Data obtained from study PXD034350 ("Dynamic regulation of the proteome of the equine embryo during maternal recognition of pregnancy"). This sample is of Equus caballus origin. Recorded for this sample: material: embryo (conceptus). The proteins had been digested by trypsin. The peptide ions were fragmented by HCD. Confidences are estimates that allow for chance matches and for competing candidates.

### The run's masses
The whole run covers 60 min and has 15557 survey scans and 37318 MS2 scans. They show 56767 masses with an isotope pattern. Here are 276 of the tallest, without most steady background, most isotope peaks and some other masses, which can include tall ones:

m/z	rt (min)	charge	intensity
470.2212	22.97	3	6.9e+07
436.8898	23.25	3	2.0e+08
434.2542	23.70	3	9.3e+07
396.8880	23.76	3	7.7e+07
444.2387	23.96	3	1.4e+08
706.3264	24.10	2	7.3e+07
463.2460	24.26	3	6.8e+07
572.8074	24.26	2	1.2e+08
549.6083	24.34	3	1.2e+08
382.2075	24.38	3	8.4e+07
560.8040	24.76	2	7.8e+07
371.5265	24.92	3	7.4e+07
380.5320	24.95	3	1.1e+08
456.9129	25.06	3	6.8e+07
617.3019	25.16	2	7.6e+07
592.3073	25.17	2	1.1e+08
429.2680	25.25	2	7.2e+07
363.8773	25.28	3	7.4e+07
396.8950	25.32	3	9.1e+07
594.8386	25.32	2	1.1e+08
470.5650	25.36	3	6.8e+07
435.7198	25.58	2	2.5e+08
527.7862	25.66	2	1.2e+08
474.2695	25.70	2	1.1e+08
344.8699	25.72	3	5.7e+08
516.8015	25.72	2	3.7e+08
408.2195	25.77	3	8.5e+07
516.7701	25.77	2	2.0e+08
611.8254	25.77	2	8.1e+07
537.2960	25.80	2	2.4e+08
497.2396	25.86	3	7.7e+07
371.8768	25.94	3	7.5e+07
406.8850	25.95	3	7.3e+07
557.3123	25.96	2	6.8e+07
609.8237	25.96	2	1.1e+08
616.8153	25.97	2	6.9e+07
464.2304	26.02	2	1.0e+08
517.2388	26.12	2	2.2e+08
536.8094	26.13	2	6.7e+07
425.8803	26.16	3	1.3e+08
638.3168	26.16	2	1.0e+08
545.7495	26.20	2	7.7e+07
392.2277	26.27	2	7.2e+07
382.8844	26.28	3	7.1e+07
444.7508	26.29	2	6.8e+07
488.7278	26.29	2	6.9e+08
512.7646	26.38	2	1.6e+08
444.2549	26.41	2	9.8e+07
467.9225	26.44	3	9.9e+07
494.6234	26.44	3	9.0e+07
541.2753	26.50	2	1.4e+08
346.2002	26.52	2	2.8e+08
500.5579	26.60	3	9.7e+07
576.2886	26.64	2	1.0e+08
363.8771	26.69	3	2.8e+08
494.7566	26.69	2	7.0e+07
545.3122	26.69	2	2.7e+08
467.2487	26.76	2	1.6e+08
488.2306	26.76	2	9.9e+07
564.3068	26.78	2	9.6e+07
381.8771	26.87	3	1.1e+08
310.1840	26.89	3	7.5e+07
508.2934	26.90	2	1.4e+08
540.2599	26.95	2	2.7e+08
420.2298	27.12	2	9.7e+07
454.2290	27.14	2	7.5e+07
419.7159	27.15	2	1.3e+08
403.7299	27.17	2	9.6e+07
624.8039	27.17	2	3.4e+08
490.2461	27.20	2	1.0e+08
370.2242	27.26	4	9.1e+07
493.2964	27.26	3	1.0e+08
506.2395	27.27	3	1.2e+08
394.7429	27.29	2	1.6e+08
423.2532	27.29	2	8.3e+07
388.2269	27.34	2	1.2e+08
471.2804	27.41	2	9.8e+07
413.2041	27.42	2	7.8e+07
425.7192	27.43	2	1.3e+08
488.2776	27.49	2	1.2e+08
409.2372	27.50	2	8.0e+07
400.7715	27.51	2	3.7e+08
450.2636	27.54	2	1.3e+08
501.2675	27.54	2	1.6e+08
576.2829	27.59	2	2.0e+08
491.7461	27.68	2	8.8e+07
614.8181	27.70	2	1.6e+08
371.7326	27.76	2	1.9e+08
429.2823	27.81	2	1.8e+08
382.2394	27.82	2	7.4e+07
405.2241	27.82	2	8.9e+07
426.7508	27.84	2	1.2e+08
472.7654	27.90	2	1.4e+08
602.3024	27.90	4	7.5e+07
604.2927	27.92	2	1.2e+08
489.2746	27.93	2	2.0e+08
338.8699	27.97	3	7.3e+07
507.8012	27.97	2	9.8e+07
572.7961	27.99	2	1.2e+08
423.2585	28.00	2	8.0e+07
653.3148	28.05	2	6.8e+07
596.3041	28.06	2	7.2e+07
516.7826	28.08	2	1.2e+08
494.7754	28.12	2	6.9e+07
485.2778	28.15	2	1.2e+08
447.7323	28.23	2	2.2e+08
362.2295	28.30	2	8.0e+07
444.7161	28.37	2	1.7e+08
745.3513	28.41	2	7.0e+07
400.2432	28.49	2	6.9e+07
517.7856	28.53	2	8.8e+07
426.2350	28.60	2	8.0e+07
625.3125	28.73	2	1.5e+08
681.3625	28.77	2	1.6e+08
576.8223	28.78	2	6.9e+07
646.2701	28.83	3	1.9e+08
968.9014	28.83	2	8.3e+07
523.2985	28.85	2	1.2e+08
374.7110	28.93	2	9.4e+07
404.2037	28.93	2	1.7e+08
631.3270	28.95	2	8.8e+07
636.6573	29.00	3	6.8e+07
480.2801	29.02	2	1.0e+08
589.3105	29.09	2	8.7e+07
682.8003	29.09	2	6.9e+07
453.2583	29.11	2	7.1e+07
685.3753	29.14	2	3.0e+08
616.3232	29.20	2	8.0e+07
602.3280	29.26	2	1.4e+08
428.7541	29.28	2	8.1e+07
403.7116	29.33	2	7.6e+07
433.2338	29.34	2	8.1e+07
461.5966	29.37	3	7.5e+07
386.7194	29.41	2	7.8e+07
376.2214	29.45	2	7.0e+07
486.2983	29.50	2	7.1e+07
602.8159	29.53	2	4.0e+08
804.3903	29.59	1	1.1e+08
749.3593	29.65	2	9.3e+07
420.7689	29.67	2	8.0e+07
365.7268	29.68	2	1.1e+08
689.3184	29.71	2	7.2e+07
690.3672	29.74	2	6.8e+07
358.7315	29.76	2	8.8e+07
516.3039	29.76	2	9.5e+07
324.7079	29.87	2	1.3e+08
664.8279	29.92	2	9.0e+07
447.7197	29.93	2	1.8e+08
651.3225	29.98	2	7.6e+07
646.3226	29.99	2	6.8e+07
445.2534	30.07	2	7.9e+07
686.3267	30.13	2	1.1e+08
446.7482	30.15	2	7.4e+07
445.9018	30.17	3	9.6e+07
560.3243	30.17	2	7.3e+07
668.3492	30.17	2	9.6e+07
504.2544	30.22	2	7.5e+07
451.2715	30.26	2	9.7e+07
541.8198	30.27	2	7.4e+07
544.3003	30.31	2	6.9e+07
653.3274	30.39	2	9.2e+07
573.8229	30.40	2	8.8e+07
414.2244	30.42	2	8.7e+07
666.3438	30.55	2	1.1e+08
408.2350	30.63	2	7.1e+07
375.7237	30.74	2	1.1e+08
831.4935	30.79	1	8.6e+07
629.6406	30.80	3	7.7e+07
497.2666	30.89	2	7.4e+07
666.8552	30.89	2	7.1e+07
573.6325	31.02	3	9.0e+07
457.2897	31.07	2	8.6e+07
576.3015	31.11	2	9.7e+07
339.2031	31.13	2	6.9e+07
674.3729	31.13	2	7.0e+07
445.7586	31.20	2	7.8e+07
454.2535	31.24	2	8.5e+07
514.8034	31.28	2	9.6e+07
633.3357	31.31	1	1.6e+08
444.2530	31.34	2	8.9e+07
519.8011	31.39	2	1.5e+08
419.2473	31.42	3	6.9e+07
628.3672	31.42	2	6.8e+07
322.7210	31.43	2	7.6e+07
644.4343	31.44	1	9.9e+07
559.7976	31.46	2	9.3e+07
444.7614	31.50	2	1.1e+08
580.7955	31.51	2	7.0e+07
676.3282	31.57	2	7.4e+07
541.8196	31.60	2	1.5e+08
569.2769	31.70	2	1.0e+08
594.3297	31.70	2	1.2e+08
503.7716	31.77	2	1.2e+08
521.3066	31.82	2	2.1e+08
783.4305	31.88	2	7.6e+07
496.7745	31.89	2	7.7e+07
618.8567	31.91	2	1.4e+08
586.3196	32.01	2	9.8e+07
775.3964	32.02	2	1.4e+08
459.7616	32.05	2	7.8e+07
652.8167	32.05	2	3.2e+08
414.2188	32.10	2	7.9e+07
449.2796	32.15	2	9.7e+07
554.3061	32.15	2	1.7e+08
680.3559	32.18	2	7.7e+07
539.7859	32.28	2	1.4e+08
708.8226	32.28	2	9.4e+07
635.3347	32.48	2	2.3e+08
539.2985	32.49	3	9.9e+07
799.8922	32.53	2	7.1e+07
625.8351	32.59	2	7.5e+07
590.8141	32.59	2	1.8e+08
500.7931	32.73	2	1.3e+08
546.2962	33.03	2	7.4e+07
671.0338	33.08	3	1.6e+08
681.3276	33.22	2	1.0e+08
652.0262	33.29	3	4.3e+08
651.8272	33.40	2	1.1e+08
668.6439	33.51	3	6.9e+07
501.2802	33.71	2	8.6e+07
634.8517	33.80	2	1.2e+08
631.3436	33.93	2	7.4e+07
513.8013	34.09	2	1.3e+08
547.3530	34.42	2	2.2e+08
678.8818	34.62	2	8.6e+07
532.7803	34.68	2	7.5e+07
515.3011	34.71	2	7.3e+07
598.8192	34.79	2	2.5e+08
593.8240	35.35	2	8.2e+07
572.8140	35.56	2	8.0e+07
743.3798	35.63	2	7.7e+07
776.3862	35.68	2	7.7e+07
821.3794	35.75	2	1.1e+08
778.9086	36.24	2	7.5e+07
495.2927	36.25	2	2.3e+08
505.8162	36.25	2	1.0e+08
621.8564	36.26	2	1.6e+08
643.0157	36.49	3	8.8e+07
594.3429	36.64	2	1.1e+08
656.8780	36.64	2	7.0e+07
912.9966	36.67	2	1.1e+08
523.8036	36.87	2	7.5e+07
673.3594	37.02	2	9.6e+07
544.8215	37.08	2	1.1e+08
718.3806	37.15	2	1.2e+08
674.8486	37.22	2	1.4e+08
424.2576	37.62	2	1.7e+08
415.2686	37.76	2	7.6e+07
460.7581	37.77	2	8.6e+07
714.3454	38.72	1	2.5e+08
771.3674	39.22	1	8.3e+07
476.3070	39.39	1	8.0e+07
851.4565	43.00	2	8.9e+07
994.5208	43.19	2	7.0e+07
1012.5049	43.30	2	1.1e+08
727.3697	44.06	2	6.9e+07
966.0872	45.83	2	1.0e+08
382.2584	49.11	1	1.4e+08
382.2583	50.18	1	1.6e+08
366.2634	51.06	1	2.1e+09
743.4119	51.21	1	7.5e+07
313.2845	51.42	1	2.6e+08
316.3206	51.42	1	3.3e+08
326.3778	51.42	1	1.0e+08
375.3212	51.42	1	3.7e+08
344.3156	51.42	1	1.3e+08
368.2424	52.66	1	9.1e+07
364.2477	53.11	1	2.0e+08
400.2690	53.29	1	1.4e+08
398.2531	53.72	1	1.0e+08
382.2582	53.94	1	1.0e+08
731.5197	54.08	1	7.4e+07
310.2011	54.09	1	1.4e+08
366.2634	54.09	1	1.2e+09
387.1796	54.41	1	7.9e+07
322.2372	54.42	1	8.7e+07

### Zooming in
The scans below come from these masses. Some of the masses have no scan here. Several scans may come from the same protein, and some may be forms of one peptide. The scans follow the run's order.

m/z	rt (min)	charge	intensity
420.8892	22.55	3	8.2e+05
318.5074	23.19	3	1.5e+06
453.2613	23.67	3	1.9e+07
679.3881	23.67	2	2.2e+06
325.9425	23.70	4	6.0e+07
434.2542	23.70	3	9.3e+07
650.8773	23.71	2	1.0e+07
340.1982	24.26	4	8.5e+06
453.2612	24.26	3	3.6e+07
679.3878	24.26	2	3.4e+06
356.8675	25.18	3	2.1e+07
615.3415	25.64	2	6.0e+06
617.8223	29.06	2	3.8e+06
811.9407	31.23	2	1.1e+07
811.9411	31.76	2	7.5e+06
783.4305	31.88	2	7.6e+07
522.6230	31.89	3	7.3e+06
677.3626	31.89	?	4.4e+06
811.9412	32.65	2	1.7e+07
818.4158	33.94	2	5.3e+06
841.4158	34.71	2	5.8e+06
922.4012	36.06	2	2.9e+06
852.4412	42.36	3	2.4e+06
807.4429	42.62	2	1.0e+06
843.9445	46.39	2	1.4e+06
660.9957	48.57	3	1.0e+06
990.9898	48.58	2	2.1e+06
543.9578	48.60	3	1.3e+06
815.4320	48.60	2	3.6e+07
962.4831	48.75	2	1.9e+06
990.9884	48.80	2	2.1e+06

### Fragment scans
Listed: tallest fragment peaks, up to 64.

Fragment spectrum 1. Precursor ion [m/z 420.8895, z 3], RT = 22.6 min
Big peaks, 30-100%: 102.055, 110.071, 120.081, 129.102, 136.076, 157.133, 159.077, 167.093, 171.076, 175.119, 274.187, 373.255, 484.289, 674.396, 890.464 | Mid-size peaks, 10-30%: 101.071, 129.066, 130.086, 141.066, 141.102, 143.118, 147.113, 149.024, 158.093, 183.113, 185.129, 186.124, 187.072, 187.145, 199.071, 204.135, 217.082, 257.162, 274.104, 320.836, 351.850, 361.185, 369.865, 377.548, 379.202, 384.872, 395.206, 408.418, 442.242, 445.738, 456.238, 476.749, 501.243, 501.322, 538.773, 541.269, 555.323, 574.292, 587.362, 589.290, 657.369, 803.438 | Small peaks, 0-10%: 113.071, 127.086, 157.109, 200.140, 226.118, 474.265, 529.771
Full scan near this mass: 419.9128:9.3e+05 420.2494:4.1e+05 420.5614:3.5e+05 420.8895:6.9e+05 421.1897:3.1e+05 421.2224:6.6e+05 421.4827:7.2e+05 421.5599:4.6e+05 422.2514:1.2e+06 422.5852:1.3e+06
Candidate: not identified

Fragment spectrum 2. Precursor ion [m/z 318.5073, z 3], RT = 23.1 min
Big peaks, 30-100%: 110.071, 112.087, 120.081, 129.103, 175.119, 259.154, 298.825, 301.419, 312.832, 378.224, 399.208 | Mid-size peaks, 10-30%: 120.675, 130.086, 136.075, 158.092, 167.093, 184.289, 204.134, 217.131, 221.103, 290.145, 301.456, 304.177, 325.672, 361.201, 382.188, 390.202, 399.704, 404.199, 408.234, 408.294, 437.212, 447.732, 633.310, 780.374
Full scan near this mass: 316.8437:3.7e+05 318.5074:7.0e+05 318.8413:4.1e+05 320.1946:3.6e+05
Candidate: RFGRFDR - 99%
Protein: Transitional endoplasmic reticulum ATPase (VCP, A0A3Q2HWP9)
Fragment assignments:
- 175.119: y1 +R
- 290.145: y2 +D
- 437.212: y3 +F
- 325.672: y5^2 +GR
- 399.208: y6^2 +F
- 304.177: b2 +RF
- 361.201: b3 +G
- 259.154: b4^2 +R
- 390.202: b6^2 +FD
- 158.092: y1-17
- 633.310: y5-17
- 780.374: y6-17
- 312.832: parent-17^3
- 112.087: R-17 immonium
- 120.081: F immonium

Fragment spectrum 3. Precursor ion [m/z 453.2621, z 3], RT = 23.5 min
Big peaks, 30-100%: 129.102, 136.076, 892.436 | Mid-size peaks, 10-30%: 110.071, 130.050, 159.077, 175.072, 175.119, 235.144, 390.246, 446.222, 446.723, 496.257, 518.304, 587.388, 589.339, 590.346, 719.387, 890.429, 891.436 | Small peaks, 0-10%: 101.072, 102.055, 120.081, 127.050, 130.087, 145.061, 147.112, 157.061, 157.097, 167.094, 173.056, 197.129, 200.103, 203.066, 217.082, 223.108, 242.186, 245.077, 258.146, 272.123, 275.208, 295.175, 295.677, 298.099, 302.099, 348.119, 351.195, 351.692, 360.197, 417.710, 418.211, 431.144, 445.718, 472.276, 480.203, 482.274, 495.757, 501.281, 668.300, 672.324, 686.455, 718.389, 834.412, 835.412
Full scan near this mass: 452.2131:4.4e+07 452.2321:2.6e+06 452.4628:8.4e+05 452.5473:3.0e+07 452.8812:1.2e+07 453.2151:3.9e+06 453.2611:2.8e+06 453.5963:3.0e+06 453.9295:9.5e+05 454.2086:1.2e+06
Candidate: LKDEE(+57.02)VAQLKK - 15%; LKDE(+57.02)EVAQLKK - 15%
Too few site-determining ions to place the modification firmly.
Protein: L-lactate dehydrogenase (LDHB, A0A3Q2LJK9), if the peptide is right
Fragment assignments for the first candidate:
- 147.112: y1 +K
- 275.208: y2 +K
- 587.388: y5 +AQL
- 686.455: y6 +V
- 501.281: y8^2 +EE(+57.02)
- 242.186: b2 +LK
- 672.324: b5 +DEE(+57.02)
- 129.102: y1-18
- 130.087: y1-17
- 101.072: Q immonium
- 102.055: E immonium

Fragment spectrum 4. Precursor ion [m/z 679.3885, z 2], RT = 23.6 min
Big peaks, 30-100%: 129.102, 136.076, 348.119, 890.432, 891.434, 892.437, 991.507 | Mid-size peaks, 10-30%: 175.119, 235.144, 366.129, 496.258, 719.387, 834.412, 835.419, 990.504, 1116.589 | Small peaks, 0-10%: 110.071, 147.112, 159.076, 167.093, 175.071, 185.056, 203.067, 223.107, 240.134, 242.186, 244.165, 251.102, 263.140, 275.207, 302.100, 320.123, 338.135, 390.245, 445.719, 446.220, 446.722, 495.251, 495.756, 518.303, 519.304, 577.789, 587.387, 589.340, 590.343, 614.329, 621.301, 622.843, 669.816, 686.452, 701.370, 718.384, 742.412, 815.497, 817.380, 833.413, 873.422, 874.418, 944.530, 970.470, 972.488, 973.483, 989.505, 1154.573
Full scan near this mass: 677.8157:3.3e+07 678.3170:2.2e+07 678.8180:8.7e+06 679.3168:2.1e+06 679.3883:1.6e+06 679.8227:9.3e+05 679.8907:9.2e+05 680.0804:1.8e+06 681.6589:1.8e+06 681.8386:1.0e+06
Candidate: LKD(+57.02)EEVAQLKK - 35%
Protein: L-lactate dehydrogenase (LDHB, A0A3Q2LJK9), if the peptide is right
Fragment assignments:
- 147.112: y1 +K
- 275.207: y2 +K
- 587.387: y5 +AQL
- 686.452: y6 +V
- 815.497: y7 +E
- 944.530: y8 +E
- 1116.589: y9 +D(+57.02)
- 622.843: y10^2 +K
- 242.186: b2 +LK
- 129.102: y1-18
- 614.329: y10-17^2

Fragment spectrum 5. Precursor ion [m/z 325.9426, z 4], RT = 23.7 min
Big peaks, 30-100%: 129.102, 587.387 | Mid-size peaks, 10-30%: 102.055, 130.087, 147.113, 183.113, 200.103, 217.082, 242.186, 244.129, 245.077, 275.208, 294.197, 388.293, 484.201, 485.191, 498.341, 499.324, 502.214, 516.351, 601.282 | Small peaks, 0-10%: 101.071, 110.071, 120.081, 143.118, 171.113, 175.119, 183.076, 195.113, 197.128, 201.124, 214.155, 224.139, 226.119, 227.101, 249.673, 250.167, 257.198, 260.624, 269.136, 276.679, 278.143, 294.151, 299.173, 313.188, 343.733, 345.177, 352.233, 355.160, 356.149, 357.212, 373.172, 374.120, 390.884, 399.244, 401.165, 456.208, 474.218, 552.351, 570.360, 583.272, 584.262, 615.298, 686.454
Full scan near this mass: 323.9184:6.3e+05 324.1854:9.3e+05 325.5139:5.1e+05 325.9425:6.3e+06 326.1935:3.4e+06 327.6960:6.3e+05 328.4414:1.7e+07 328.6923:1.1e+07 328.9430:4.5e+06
Candidate: LKDEEVAQLKK - 99%
Protein: L-lactate dehydrogenase (LDHB, A0A3Q2LJK9)
Fragment assignments:
- 147.113: y1 +K
- 275.208: y2 +K
- 388.293: y3 +L
- 516.351: y4 +Q
- 587.387: y5 +A
- 294.197: y5^2
- 686.454: y6 +V
- 343.733: y6^2
- 242.186: b2 +LK
- 357.212: b3 +D
- 615.298: b5 +EE
- 129.102: y1-18
- 130.087: y1-17
- 257.198: y2-18
- 498.341: y4-18
- 499.324: y4-17
- 250.167: y4-17^2
- 570.360: y5-17
- 399.244: y7-18^2
- 299.173: internal VAQ
- 313.188: internal AQL
- 355.160: internal KDE-18
- 373.172: internal KDE
- 374.120: internal DEE
- 502.214: internal KDEE
- 101.071: Q immonium
- 102.055: E immonium

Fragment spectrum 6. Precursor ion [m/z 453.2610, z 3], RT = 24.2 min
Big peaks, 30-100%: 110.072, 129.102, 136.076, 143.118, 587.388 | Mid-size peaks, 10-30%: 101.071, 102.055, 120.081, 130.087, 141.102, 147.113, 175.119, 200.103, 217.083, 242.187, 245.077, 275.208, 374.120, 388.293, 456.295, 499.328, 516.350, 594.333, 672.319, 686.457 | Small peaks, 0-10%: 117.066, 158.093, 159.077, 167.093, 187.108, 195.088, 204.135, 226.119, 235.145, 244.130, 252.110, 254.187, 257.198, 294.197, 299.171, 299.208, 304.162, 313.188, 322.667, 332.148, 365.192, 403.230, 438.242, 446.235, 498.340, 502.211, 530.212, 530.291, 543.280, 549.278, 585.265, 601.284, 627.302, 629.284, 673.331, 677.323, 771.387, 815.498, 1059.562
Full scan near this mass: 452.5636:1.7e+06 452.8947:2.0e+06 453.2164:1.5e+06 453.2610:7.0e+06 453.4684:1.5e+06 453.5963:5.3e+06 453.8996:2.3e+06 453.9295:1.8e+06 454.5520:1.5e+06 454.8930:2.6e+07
Against scan 5, the neutral mass is about 57.02 Da heavier. Shared peaks include scan 5's y1, y2, y3, y4, y5, y5^2 and y6. Moved by the same mass: scan 5's b2 to 299.208, b5 to 672.319.
Candidate: (+57.02)-LKDEEVAQLKK - 85%
Protein: L-lactate dehydrogenase (LDHB, A0A3Q2LJK9)
Fragment assignments:
- 147.113: y1 +K
- 275.208: y2 +K
- 388.293: y3 +L
- 516.350: y4 +Q
- 587.388: y5 +A
- 294.197: y5^2
- 686.457: y6 +V
- 815.498: y7 +E
- 1059.562: y9 +DE
- 530.291: y9^2
- 594.333: y10^2 +K
- 299.208: b2 +(+57.02)-LK
- 543.280: b4 +DE
- 672.319: b5 +E
- 771.387: b6 +V
- 129.102: y1-18
- 130.087: y1-17
- 257.198: y2-18
- 498.340: y4-18
- 499.328: y4-17
- 141.102: b2-18^2
- 143.118: a1
- 200.103: internal AQ
- 217.083: internal DE-28
- 242.187: internal LK
- 244.130: internal KD
- 245.077: internal DE
- 299.171: internal VAQ
- 313.188: internal AQL
- 374.120: internal DEE
- 502.211: internal KDEE
- 101.071: Q immonium
- 102.055: E immonium

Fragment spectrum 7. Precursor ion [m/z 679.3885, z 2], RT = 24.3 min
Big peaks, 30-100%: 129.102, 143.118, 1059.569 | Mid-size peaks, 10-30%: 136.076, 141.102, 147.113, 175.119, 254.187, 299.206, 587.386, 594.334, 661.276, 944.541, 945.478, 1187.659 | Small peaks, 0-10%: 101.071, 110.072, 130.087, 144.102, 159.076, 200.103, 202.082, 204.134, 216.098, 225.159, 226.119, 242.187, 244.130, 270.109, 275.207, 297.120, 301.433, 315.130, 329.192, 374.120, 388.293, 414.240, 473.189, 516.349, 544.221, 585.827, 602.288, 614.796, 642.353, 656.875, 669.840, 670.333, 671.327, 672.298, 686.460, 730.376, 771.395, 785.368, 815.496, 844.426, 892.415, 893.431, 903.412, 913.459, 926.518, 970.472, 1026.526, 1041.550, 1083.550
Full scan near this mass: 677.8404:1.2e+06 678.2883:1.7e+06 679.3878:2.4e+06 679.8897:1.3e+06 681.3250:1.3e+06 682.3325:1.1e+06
The same neutral mass as scan 6, in a different charge state and at about the same time. Recurring here: that scan's y2, y3, y4, y5, y6, y7, y9 and y10^2.
Candidate: (+57.02)-LKDEEVAQLKK - 85%
Protein: L-lactate dehydrogenase (LDHB, A0A3Q2LJK9)
Fragment assignments:
- 147.113: y1 +K
- 275.207: y2 +K
- 388.293: y3 +L
- 516.349: y4 +Q
- 587.386: y5 +A
- 686.460: y6 +V
- 815.496: y7 +E
- 944.541: y8 +E
- 1059.569: y9 +D
- 1187.659: y10 +K
- 594.334: y10^2
- 299.206: b2 +(+57.02)-LK
- 414.240: b3 +D
- 771.395: b6 +EEV
- 970.472: b8 +AQ
- 129.102: y1-18
- 130.087: y1-17
- 926.518: y8-18
- 1041.550: y9-18
- 585.827: y10-17^2
- 143.118: a1
- 200.103: internal AQ
- 242.187: internal LK
- 244.130: internal KD
- 374.120: internal DEE
- 473.189: internal DEEV
- 101.071: Q immonium

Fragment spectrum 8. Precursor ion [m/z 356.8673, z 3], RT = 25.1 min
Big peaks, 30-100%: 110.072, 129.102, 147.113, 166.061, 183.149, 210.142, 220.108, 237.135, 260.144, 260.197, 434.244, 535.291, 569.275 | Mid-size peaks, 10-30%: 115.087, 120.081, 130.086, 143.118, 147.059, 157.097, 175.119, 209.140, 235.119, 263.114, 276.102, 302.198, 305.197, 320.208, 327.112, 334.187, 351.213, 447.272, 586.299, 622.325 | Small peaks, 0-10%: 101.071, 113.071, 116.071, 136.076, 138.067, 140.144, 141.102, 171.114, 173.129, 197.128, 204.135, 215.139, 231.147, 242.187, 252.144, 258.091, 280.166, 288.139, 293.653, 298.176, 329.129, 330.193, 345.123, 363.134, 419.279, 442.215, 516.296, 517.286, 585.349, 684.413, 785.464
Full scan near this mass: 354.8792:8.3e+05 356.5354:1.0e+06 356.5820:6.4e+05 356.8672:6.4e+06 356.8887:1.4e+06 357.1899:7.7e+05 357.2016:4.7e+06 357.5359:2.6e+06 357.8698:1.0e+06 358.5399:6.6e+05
Candidate: IHPVSTM(+57.02)VK - 75%
Protein: L-lactate dehydrogenase (LDHB, A0A3Q2LJK9), if the peptide is right
Fragment assignments:
- 147.113: y1 +K
- 434.244: y3 +M(+57.02)V
- 535.291: y4 +T
- 622.325: y5 +S
- 447.272: b4
- 129.102: y1-18
- 130.086: y1-17
- 517.286: y4-18
- 330.193: b3-18
- 516.296: b5-18
- 320.208: a3
- 419.279: a4
- 334.187: internal HPV
- 110.072: H immonium

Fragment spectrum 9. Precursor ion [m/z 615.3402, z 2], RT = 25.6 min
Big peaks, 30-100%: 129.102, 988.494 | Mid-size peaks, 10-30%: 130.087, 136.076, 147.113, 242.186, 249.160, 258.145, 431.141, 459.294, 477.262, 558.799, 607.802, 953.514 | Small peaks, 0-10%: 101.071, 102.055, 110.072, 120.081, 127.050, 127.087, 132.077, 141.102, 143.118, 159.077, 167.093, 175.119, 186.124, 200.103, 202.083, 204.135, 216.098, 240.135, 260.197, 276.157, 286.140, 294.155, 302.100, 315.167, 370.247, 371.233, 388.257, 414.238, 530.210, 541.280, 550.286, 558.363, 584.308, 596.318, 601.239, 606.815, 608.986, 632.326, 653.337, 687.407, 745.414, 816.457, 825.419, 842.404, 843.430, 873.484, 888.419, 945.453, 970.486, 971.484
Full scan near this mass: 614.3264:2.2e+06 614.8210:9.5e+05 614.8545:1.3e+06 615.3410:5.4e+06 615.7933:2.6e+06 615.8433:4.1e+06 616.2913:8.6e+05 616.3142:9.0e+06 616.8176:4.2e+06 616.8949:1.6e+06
Compared with scan 6, the neutral mass is about 128.10 Da lighter. Shared peaks include scan 6's y1. Moved by the same mass: scan 6's y3 to 260.197 (y2 here), y4 to 388.257 (y3 here), y5 to 459.294 (y4 here), y6 to 558.363 (y5 here), y7 to 687.407 (y6 here).
Candidate: LKD(+57.02)EEVAQLK - 70%
Protein: L-lactate dehydrogenase (LDHB, A0A3Q2LJK9), if the peptide is right
Fragment assignments:
- 147.113: y1 +K
- 260.197: y2 +L
- 388.257: y3 +Q
- 459.294: y4 +A
- 558.363: y5 +V
- 687.407: y6 +E
- 816.457: y7 +E
- 988.494: y8 +D(+57.02)
- 558.799: y9^2 +K
- 242.186: b2 +LK
- 414.238: b3 +D(+57.02)
- 970.486: b8
- 129.102: y1-18
- 130.087: y1-17
- 370.247: y3-18
- 371.233: y3-17
- 550.286: y9-17^2
- 431.141: internal D(+57.02)EE
- 530.210: internal D(+57.02)EEV
- 101.071: Q immonium
- 102.055: E immonium
- 971.484: b8 isotope

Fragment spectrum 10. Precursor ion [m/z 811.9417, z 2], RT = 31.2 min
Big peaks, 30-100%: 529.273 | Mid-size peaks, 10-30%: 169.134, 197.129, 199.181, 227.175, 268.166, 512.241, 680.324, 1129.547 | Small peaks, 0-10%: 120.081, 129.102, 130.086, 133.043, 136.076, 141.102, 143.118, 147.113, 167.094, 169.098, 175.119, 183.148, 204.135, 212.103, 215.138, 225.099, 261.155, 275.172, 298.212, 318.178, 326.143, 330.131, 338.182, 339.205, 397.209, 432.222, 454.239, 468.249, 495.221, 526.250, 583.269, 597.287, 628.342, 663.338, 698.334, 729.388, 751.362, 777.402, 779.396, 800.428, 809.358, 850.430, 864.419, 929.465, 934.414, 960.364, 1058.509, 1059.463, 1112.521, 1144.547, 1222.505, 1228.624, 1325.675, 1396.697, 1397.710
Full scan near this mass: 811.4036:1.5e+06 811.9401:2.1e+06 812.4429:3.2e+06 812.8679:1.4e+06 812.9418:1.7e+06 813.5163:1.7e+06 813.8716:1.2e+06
Candidate: no confident match

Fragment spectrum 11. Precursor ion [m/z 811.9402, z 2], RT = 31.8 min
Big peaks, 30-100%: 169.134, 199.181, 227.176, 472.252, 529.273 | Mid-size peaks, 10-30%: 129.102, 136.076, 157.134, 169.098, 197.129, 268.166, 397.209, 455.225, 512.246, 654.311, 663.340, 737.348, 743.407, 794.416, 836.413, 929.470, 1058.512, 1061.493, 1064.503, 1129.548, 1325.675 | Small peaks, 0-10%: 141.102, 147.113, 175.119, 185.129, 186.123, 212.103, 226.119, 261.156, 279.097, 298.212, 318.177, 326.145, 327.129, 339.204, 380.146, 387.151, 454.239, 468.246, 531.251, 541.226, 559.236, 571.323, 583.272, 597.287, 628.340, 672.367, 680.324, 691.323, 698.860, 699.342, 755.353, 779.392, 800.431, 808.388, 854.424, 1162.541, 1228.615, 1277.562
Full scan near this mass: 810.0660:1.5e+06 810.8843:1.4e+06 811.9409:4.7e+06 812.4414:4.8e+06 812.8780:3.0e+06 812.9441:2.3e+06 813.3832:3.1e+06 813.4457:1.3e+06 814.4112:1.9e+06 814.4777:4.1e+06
Candidate: LIAPVAEE(+57.02)ATVPNNK - 70%; LIAPVAE(+57.02)EATVPNNK - 5%
Too few site-determining ions to place the modification firmly.
Protein: L-lactate dehydrogenase (LDHB, A0A3Q2LJK9), if the peptide is right
Fragment assignments for the first candidate:
- 147.113: y1 +K
- 261.156: y2 +N
- 472.252: y4 +PN
- 571.323: y5 +V
- 672.367: y6 +T
- 743.407: y7 +A
- 929.470: y8 +E(+57.02)
- 1058.512: y9 +E
- 1129.548: y10 +A
- 1228.615: y11 +V
- 1325.675: y12 +P
- 663.340: y12^2
- 698.860: y13^2 +A
- 227.176: b2 +LI
- 298.212: b3 +A
- 129.102: y1-18
- 454.239: y4-18
- 455.225: y4-17
- 199.181: a2
- 268.166: internal APV
- 326.145: internal PNN
- 339.204: internal APVA
- 387.151: internal AEE(+57.02)
- 397.209: internal PVAE
- 583.272: internal PVAEE(+57.02)
- 654.311: internal PVAEE(+57.02)A

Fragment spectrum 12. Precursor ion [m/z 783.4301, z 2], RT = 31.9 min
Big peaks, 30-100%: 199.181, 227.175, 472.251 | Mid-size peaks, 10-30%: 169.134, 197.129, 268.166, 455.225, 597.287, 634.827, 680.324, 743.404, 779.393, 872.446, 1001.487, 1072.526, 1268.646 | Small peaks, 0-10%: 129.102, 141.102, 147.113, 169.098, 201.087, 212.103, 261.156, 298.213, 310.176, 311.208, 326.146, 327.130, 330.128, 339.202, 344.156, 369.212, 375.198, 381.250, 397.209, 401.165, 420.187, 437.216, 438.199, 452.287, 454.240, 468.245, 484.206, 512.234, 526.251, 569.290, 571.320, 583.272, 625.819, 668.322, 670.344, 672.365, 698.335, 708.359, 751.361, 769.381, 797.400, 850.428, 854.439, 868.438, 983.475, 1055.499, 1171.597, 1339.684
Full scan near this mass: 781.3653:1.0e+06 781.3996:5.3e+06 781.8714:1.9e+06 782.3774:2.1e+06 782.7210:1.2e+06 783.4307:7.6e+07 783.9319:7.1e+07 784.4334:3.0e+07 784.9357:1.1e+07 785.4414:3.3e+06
Candidate: LIAPVAEEATVPNNK - 99%
Protein: L-lactate dehydrogenase (LDHB, A0A3Q2LJK9)
Fragment assignments:
- 147.113: y1 +K
- 261.156: y2 +N
- 375.198: y3 +N
- 472.251: y4 +P
- 571.320: y5 +V
- 672.365: y6 +T
- 743.404: y7 +A
- 872.446: y8 +E
- 1001.487: y9 +E
- 1072.526: y10 +A
- 1171.597: y11 +V
- 1268.646: y12 +P
- 634.827: y12^2
- 1339.684: y13 +A
- 670.344: y13^2
- 227.175: b2 +LI
- 298.213: b3 +A
- 129.102: y1-18
- 454.240: y4-18
- 455.225: y4-17
- 854.439: y8-18
- 983.475: y9-18
- 1055.499: y10-17
- 625.819: y12-18^2
- 199.181: a2
- 141.102: internal AP-28
- 169.098: internal AP
- 169.134: internal PV-28
- 197.129: internal PV
- 201.087: internal AE
- 212.103: internal PN
- 268.166: internal APV
- 326.146: internal PNN
- 330.128: internal AEE
- 339.202: internal APVA
- 369.212: internal ATVP
- 381.250: internal IAPV
- 397.209: internal PVAE
- 401.165: internal AEEA
- 526.251: internal PVAEE
- 597.287: internal PVAEEA

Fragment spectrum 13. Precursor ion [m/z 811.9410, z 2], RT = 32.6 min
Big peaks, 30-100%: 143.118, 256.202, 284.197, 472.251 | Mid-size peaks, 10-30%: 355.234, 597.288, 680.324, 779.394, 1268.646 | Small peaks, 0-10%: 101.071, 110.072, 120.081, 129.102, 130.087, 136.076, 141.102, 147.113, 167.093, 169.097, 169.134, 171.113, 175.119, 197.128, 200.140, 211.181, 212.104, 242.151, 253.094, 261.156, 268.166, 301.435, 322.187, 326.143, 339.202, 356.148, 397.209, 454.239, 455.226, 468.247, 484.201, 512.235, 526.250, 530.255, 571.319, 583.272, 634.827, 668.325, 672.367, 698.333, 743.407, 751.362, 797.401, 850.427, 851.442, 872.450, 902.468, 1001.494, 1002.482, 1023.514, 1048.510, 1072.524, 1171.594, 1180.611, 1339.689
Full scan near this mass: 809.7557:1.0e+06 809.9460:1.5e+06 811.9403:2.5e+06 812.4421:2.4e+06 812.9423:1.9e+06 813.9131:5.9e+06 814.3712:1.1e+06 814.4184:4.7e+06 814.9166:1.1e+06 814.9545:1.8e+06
Against scan 12, the neutral mass is about 57.02 Da heavier. Shared peaks include scan 12's y7, y8, y9, y10, y11, y12, y12^2 and y13. Moved by the same mass: scan 12's b2 to 284.197, b3 to 355.234.
Candidate: (+57.02)-LIAPVAEEATVPNNK - 85%
Protein: L-lactate dehydrogenase (LDHB, A0A3Q2LJK9)
Fragment assignments:
- 147.113: y1 +K
- 261.156: y2 +N
- 472.251: y4 +PN
- 571.319: y5 +V
- 672.367: y6 +T
- 743.407: y7 +A
- 872.450: y8 +E
- 1001.494: y9 +E
- 1072.524: y10 +A
- 1171.594: y11 +V
- 1268.646: y12 +P
- 634.827: y12^2
- 1339.689: y13 +A
- 171.113: b1 +(+57.02)-L
- 284.197: b2 +I
- 355.234: b3 +A
- 129.102: y1-18
- 130.087: y1-17
- 454.239: y4-18
- 455.226: y4-17
- 143.118: a1
- 256.202: a2
- 141.102: internal AP-28
- 169.097: internal AP
- 169.134: internal PV-28
- 197.128: internal PV
- 212.104: internal PN
- 268.166: internal APV
- 339.202: internal APVA
- 397.209: internal PVAE
- 526.250: internal PVAEE
- 597.288: internal PVAEEA

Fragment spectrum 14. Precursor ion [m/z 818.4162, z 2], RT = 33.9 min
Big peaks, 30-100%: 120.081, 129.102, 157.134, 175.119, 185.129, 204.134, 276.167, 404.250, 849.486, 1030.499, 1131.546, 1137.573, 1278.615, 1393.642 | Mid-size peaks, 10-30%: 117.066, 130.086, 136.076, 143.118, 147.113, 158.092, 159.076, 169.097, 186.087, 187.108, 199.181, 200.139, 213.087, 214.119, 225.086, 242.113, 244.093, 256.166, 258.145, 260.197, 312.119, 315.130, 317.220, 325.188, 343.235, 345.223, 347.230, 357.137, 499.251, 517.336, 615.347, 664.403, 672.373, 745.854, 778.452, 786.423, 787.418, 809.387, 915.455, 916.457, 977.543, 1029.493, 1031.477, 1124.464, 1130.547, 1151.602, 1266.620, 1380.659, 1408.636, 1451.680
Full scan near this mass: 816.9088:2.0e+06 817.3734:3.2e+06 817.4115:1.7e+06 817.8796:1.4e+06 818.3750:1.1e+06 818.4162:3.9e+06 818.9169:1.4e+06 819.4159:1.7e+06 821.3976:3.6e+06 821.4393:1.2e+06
Candidate: none found

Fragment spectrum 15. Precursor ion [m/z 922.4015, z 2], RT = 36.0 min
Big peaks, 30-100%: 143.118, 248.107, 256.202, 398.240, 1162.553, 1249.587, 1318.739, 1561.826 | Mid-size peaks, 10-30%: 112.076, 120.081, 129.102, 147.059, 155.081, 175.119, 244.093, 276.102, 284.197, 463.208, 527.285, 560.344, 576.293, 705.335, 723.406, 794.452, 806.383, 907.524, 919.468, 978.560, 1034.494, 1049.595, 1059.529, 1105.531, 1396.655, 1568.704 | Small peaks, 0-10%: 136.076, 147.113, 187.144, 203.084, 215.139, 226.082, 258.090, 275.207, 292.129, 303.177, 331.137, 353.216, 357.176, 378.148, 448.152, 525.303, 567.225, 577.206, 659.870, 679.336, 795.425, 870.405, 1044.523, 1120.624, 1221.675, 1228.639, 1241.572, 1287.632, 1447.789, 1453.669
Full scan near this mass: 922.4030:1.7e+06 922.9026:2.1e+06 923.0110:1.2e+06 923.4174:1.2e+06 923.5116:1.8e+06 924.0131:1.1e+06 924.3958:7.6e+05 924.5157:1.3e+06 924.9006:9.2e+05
Candidate: M(+15.99)T(+27.99)NGFSGADLTEIC(+57.02)QR - 75%; (+27.99)-M(+15.99)TNGFSGADLTEIC(+57.02)QR - 15%
Too few site-determining ions to place the modification firmly.
Protein: Transitional endoplasmic reticulum ATPase (VCP, A0A3Q2HWP9)
Fragment assignments for the first candidate:
- 175.119: y1 +R
- 303.177: y2 +Q
- 463.208: y3 +C(+57.02)
- 576.293: y4 +I
- 705.335: y5 +E
- 806.383: y6 +T
- 919.468: y7 +L
- 1034.494: y8 +D
- 1105.531: y9 +A
- 1162.553: y10 +G
- 1249.587: y11 +S
- 1396.655: y12 +F
- 1453.669: y13 +G
- 448.152: b4
- 577.206: b5-18
- 244.093: internal GAD
- 292.129: internal GFS
- 357.176: internal GADL
- 120.081: F immonium

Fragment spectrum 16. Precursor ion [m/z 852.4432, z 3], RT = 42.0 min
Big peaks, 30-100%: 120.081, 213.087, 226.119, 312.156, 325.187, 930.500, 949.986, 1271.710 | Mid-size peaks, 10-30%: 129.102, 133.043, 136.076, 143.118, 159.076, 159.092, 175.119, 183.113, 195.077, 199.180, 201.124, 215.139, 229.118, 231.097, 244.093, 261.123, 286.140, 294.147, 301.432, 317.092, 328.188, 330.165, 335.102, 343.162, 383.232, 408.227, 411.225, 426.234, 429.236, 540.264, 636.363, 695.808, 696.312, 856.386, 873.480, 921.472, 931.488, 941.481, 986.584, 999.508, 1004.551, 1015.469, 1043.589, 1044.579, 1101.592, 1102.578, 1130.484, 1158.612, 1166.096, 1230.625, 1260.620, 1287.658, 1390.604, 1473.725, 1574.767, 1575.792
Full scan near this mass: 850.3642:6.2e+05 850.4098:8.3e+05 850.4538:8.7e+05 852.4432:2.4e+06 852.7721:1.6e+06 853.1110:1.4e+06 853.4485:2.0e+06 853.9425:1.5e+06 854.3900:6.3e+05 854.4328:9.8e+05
Candidate: ETVVEVPQVTWEDIGGLED(+57.02)VKR - 30%; ETVVEVPQVTWEDIGGLE(+57.02)DVKR - 30%; ETVVEVPQVTWEDIGGLEDVK(+57.02)R - 10%
Too few site-determining ions to place the modification firmly.
Protein: Transitional endoplasmic reticulum ATPase (VCP, A0A3Q2HWP9), if the peptide is right
Fragment assignments for the first candidate:
- 175.119: y1 +R
- 873.480: y7
- 930.500: y8 +G
- 1043.589: y9 +I
- 1158.612: y10 +D
- 1287.658: y11 +E
- 1473.725: y12 +W
- 1574.767: y13 +T
- 949.986: y16^2 +PQV
- 999.508: y17^2 +V
- 231.097: b2 +ET
- 330.165: b3 +V
- 429.236: b4 +V
- 941.481: y16-17^2
- 213.087: b2-18
- 312.156: b3-18
- 411.225: b4-18
- 540.264: b5-18
- 286.140: internal DIG
- 325.187: internal VPQ
- 328.188: internal VVE
- 343.162: internal DIGG
- 426.234: internal PQVT
- 159.092: W immonium

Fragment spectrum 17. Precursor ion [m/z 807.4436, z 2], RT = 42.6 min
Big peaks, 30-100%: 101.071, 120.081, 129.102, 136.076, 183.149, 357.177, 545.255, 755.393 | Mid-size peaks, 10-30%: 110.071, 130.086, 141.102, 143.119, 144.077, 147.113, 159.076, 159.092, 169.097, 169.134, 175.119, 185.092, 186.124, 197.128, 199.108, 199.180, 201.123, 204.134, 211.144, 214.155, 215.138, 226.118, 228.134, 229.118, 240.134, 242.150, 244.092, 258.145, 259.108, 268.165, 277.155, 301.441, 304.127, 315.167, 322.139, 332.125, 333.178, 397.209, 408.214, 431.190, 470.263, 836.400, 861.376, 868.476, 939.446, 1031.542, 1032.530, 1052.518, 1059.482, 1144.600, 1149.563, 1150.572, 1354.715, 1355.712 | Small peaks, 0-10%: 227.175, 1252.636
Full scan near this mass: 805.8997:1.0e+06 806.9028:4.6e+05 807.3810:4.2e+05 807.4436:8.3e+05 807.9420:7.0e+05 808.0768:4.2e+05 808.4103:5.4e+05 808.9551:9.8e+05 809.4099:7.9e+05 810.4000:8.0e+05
Candidate: LDQLIYIPLPDE(+57.02)K - 75%
Protein: Transitional endoplasmic reticulum ATPase (VCP, A0A3Q2HWP9), if the peptide is right
Fragment assignments:
- 147.113: y1 +K
- 333.178: y2 +E(+57.02)
- 545.255: y4 +PD
- 755.393: y6 +PL
- 868.476: y7 +I
- 1031.542: y8 +Y
- 229.118: b2 +LD
- 357.177: b3 +Q
- 470.263: b4 +L
- 129.102: y1-18
- 130.086: y1-17
- 315.167: y2-18
- 201.123: a2
- 101.071: Q immonium
- 136.076: Y immonium

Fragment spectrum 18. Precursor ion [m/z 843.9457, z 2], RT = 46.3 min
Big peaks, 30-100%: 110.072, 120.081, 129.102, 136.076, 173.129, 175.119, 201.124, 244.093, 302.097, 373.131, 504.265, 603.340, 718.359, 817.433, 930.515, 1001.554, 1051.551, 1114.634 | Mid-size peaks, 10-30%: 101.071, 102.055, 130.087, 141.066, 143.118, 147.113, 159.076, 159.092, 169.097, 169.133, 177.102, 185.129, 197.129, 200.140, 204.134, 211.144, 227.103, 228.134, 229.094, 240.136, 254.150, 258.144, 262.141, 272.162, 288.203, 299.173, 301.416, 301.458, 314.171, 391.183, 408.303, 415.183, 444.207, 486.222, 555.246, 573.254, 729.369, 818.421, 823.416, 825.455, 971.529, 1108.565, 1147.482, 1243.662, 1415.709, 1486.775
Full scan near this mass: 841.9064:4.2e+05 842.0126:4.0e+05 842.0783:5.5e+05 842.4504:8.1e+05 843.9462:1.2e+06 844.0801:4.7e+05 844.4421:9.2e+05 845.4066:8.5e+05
Candidate: SLAD(+57.02)ELALVDVLEDK - 85%
Protein: L-lactate dehydrogenase (LDHB, A0A3Q2LJK9)
Fragment assignments:
- 147.113: y1 +K
- 262.141: y2 +D
- 391.183: y3 +E
- 504.265: y4 +L
- 603.340: y5 +V
- 718.359: y6 +D
- 817.433: y7 +V
- 930.515: y8 +L
- 1001.554: y9 +A
- 1114.634: y10 +L
- 1243.662: y11 +E
- 1415.709: y12 +D(+57.02)
- 1486.775: y13 +A
- 201.124: b2 +SL
- 272.162: b3 +A
- 444.207: b4 +D(+57.02)
- 573.254: b5 +E
- 129.102: y1-18
- 130.087: y1-17
- 254.150: b3-18
- 555.246: b5-18
- 173.129: a2
- 185.129: internal LA
- 244.093: internal AD(+57.02)
- 302.097: internal D(+57.02)E
- 314.171: internal ELA
- 415.183: internal D(+57.02)EL
- 486.222: internal LAD(+57.02)E
- 102.055: E immonium

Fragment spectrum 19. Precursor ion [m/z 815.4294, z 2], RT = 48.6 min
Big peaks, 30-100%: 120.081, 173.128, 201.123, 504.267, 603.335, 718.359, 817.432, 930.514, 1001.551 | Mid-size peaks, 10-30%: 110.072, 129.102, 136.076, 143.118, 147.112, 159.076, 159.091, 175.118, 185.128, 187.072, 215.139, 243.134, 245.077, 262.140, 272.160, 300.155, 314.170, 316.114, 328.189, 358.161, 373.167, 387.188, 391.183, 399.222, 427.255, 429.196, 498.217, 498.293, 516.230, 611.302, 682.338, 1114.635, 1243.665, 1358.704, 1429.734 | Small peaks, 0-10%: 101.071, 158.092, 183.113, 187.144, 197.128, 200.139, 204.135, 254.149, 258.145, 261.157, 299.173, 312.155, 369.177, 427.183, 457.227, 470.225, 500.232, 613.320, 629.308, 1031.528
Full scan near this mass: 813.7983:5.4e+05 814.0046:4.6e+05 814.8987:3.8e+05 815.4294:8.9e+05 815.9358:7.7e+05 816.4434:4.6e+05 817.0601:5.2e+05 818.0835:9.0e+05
Compared with scan 18, the neutral mass is about 57.03 Da lighter. Recurring here: scan 18's y3, y4, y5, y6, y7, y8, y9 and y10. Shifted by that mass: scan 18's b5 to 516.230, y12 to 1358.704, y13 to 1429.734.
Candidate: SLADELALVDVLEDK - 99%
Protein: L-lactate dehydrogenase (LDHB, A0A3Q2LJK9)
Fragment assignments:
- 147.112: y1 +K
- 262.140: y2 +D
- 391.183: y3 +E
- 504.267: y4 +L
- 603.335: y5 +V
- 718.359: y6 +D
- 817.432: y7 +V
- 930.514: y8 +L
- 1001.551: y9 +A
- 1114.635: y10 +L
- 1358.704: y12 +DE
- 1429.734: y13 +A
- 201.123: b2 +SL
- 272.160: b3 +A
- 387.188: b4 +D
- 516.230: b5 +E
- 629.308: b6 +L
- 129.102: y1-18
- 373.167: y3-18
- 183.113: b2-18
- 254.149: b3-18
- 369.177: b4-18
- 498.217: b5-18
- 611.302: b6-18
- 682.338: b7-18
- 173.128: a2
- 159.076: internal AD-28
- 185.128: internal LA
- 187.072: internal AD
- 215.139: internal EL-28
- 243.134: internal EL
- 245.077: internal DE
- 300.155: internal LAD
- 314.170: internal ELA
- 316.114: internal ADE
- 328.189: internal LVD
- 358.161: internal DEL
- 399.222: internal ALVD
- 427.255: internal ELAL
- 429.196: internal LADE
- 457.227: internal DVLE

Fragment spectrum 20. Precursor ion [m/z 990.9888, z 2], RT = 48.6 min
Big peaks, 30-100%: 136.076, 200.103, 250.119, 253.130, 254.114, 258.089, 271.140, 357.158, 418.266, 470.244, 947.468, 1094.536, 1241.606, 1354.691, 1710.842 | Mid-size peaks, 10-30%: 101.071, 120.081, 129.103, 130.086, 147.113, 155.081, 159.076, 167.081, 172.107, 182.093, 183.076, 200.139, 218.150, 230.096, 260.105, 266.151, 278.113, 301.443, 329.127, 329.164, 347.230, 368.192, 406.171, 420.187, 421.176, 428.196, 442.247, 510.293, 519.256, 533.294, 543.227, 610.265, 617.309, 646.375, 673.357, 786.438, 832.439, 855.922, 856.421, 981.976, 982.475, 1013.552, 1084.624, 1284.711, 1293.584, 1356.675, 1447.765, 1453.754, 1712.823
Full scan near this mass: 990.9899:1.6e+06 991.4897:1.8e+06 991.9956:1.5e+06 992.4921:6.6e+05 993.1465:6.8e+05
Candidate: QAAPC(+57.02)VLFFDE(+57.02)LDSIAK - 70%
Protein: Transitional endoplasmic reticulum ATPase (VCP, A0A3Q2HWP9), if the peptide is right
Fragment assignments:
- 147.113: y1 +K
- 218.150: y2 +A
- 418.266: y4 +SI
- 533.294: y5 +D
- 646.375: y6 +L
- 832.439: y7 +E(+57.02)
- 947.468: y8 +D
- 1094.536: y9 +F
- 1241.606: y10 +F
- 1354.691: y11 +L
- 1453.754: y12 +V
- 1710.842: y14 +PC(+57.02)
- 855.922: y14^2
- 200.103: b2 +QA
- 271.140: b3 +A
- 368.192: b4 +P
- 129.103: y1-18
- 130.086: y1-17
- 200.139: y2-18
- 182.093: b2-18
- 183.076: b2-17
- 253.130: b3-18
- 254.114: b3-17
- 610.265: b6-17
- 101.071: a1
- 172.107: a2
- 982.475: parent-17^2
- 230.096: internal PC(+57.02)-28
- 258.089: internal PC(+57.02)
- 260.105: internal C(+57.02)V
- 329.127: internal APC(+57.02)
- 357.158: internal PC(+57.02)V
- 428.196: internal APC(+57.02)V
- 470.244: internal PC(+57.02)VL
- 617.309: internal PC(+57.02)VLF
- 120.081: F immonium
- 856.421: y14^2 isotope

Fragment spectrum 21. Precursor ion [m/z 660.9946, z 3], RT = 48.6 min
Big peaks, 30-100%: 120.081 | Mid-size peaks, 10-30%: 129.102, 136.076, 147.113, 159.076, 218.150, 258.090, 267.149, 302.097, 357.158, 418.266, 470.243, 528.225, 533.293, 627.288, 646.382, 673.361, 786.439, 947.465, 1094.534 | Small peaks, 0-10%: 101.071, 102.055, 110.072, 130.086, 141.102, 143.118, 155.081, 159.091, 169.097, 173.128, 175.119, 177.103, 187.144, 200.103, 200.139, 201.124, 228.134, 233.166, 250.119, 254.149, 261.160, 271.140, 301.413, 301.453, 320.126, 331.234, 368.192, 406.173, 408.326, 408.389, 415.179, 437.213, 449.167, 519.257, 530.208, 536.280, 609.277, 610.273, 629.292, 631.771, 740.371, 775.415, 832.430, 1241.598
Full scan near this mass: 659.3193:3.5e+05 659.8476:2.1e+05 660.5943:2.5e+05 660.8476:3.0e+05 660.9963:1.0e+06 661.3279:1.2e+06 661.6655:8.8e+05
Candidate: QAAPC(+57.02)VLFFD(+57.02)ELDSIAK - 50%; QAAPC(+57.02)VLFFDE(+57.02)LDSIAK - 20%
Too few site-determining ions to place the modification firmly.
Protein: Transitional endoplasmic reticulum ATPase (VCP, A0A3Q2HWP9), if the peptide is right
Fragment assignments for the first candidate:
- 147.113: y1 +K
- 218.150: y2 +A
- 331.234: y3 +I
- 418.266: y4 +S
- 533.293: y5 +D
- 267.149: y5^2
- 646.382: y6 +L
- 775.415: y7 +E
- 947.465: y8 +D(+57.02)
- 1094.534: y9 +F
- 1241.598: y10 +F
- 200.103: b2 +QA
- 271.140: b3 +A
- 368.192: b4 +P
- 528.225: b5 +C(+57.02)
- 627.288: b6 +V
- 740.371: b7 +L
- 129.102: y1-18
- 130.086: y1-17
- 200.139: y2-18
- 201.124: y2-17
- 609.277: b6-18
- 610.273: b6-17
- 101.071: a1
- 141.102: internal AP-28
- 169.097: internal AP
- 233.166: internal LF-28
- 258.090: internal PC(+57.02)
- 261.160: internal LF
- 302.097: internal D(+57.02)E
- 320.126: internal FD(+57.02)
- 357.158: internal PC(+57.02)V
- 415.179: internal D(+57.02)EL
- 449.167: internal FD(+57.02)E
- 470.243: internal PC(+57.02)VL
- 530.208: internal D(+57.02)ELD
- 102.055: E immonium
- 120.081: F immonium

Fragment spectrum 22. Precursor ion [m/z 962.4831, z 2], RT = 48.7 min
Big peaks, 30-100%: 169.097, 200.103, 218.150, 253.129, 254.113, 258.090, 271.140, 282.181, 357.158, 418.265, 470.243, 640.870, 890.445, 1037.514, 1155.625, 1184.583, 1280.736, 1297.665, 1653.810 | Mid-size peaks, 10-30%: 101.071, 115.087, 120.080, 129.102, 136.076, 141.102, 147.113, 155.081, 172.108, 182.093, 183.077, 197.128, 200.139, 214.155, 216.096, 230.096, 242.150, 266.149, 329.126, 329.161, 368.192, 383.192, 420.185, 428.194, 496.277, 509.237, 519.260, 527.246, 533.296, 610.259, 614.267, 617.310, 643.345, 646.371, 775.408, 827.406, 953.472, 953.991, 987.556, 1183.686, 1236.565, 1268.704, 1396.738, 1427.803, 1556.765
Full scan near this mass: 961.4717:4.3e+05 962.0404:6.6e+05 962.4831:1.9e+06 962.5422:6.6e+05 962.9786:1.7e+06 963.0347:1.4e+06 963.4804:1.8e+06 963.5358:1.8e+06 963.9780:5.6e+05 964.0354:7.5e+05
Candidate: QAAPC(+57.02)VLFFDELDSIAK - 99%
Protein: Transitional endoplasmic reticulum ATPase (VCP, A0A3Q2HWP9)
Fragment assignments:
- 147.113: y1 +K
- 218.150: y2 +A
- 418.265: y4 +SI
- 533.296: y5 +D
- 646.371: y6 +L
- 890.445: y8 +DE
- 1037.514: y9 +F
- 519.260: y9^2
- 1184.583: y10 +F
- 1297.665: y11 +L
- 1396.738: y12 +V
- 1556.765: y13 +C(+57.02)
- 1653.810: y14 +P
- 827.406: y14^2
- 200.103: b2 +QA
- 271.140: b3 +A
- 368.192: b4 +P
- 129.102: y1-18
- 200.139: y2-18
- 182.093: b2-18
- 183.077: b2-17
- 253.129: b3-18
- 254.113: b3-17
- 610.259: b6-17
- 101.071: a1
- 172.108: a2
- 953.472: parent-18^2
- 141.102: internal AP-28
- 169.097: internal AP
- 230.096: internal PC(+57.02)-28
- 258.090: internal PC(+57.02)
- 329.126: internal APC(+57.02)
- 357.158: internal PC(+57.02)V
- 428.194: internal APC(+57.02)V
- 470.243: internal PC(+57.02)VL
- 617.310: internal PC(+57.02)VLF
- 120.080: F immonium

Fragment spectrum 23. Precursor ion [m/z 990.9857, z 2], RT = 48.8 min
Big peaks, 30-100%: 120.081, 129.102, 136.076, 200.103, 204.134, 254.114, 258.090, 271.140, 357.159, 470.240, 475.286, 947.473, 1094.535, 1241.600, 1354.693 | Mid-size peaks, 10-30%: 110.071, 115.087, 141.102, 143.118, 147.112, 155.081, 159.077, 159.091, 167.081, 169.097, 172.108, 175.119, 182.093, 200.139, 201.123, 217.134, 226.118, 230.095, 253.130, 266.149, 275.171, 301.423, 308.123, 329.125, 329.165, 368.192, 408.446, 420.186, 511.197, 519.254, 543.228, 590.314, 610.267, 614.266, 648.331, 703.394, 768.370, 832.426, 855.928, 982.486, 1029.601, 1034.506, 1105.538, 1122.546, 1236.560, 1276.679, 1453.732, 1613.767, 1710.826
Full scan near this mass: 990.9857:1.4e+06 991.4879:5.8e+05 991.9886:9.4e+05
Candidate: no reliable match

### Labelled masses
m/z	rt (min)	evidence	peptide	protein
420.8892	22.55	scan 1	unknown	-
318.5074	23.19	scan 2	RFGRFDR	VCP
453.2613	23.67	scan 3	LKDEE(+57.02)VAQLKK (only a guess)	LDHB, if the peptide is right
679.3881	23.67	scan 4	LKD(+57.02)EEVAQLKK (only a guess)	LDHB, if the peptide is right
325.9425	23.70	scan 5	LKDEEVAQLKK	LDHB
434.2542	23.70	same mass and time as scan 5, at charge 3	LKDEEVAQLKK	LDHB
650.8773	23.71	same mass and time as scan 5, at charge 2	LKDEEVAQLKK	LDHB
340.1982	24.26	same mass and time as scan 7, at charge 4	(+57.02)-LKDEEVAQLKK	LDHB
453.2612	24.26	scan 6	(+57.02)-LKDEEVAQLKK	LDHB
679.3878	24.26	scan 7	(+57.02)-LKDEEVAQLKK	LDHB
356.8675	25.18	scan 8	IHPVSTM(+57.02)VK (uncertain)	LDHB, if the peptide is right
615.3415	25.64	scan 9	LKD(+57.02)EEVAQLK (uncertain)	LDHB, if the peptide is right
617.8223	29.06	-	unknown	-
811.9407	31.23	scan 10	unknown	-
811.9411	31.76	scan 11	LIAPVAEE(+57.02)ATVPNNK (uncertain)	LDHB, if the peptide is right
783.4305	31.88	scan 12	LIAPVAEEATVPNNK	LDHB
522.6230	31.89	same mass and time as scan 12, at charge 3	LIAPVAEEATVPNNK	LDHB
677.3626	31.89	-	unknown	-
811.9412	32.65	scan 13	(+57.02)-LIAPVAEEATVPNNK	LDHB
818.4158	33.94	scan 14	unknown	-
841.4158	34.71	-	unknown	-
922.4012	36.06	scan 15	M(+15.99)T(+27.99)NGFSGADLTEIC(+57.02)QR (site uncertain)	VCP
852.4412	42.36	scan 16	ETVVEVPQVTWEDIGGLED(+57.02)VKR (only a guess)	VCP, if the peptide is right
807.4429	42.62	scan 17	LDQLIYIPLPDE(+57.02)K (uncertain)	VCP, if the peptide is right
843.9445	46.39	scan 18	SLAD(+57.02)ELALVDVLEDK	LDHB
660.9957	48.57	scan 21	QAAPC(+57.02)VLFFD(+57.02)ELDSIAK (uncertain)	VCP, if the peptide is right
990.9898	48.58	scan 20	QAAPC(+57.02)VLFFDE(+57.02)LDSIAK (uncertain)	VCP, if the peptide is right
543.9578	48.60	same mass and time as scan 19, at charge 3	SLADELALVDVLEDK	LDHB
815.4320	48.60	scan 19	SLADELALVDVLEDK	LDHB
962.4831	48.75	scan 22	QAAPC(+57.02)VLFFDELDSIAK	VCP
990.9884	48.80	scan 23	unknown	-

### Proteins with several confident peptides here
- Scans 2, 15 and 22: 3 peptides of Transitional endoplasmic reticulum ATPase (VCP, A0A3Q2HWP9). These scans cover residues 359-365, 568-584 and 678-693 of its 804 residues. Scans 16, 17, 20 and 21 may belong here too.
- Scans 5, 6, 7, 12, 13, 18 and 19: 3 peptides of L-lactate dehydrogenase (LDHB, A0A3Q2LJK9). These scans cover residues 65-79, 100-114 and 365-375 of its 390 residues. Scans 3, 4, 8, 9 and 11 may belong here too.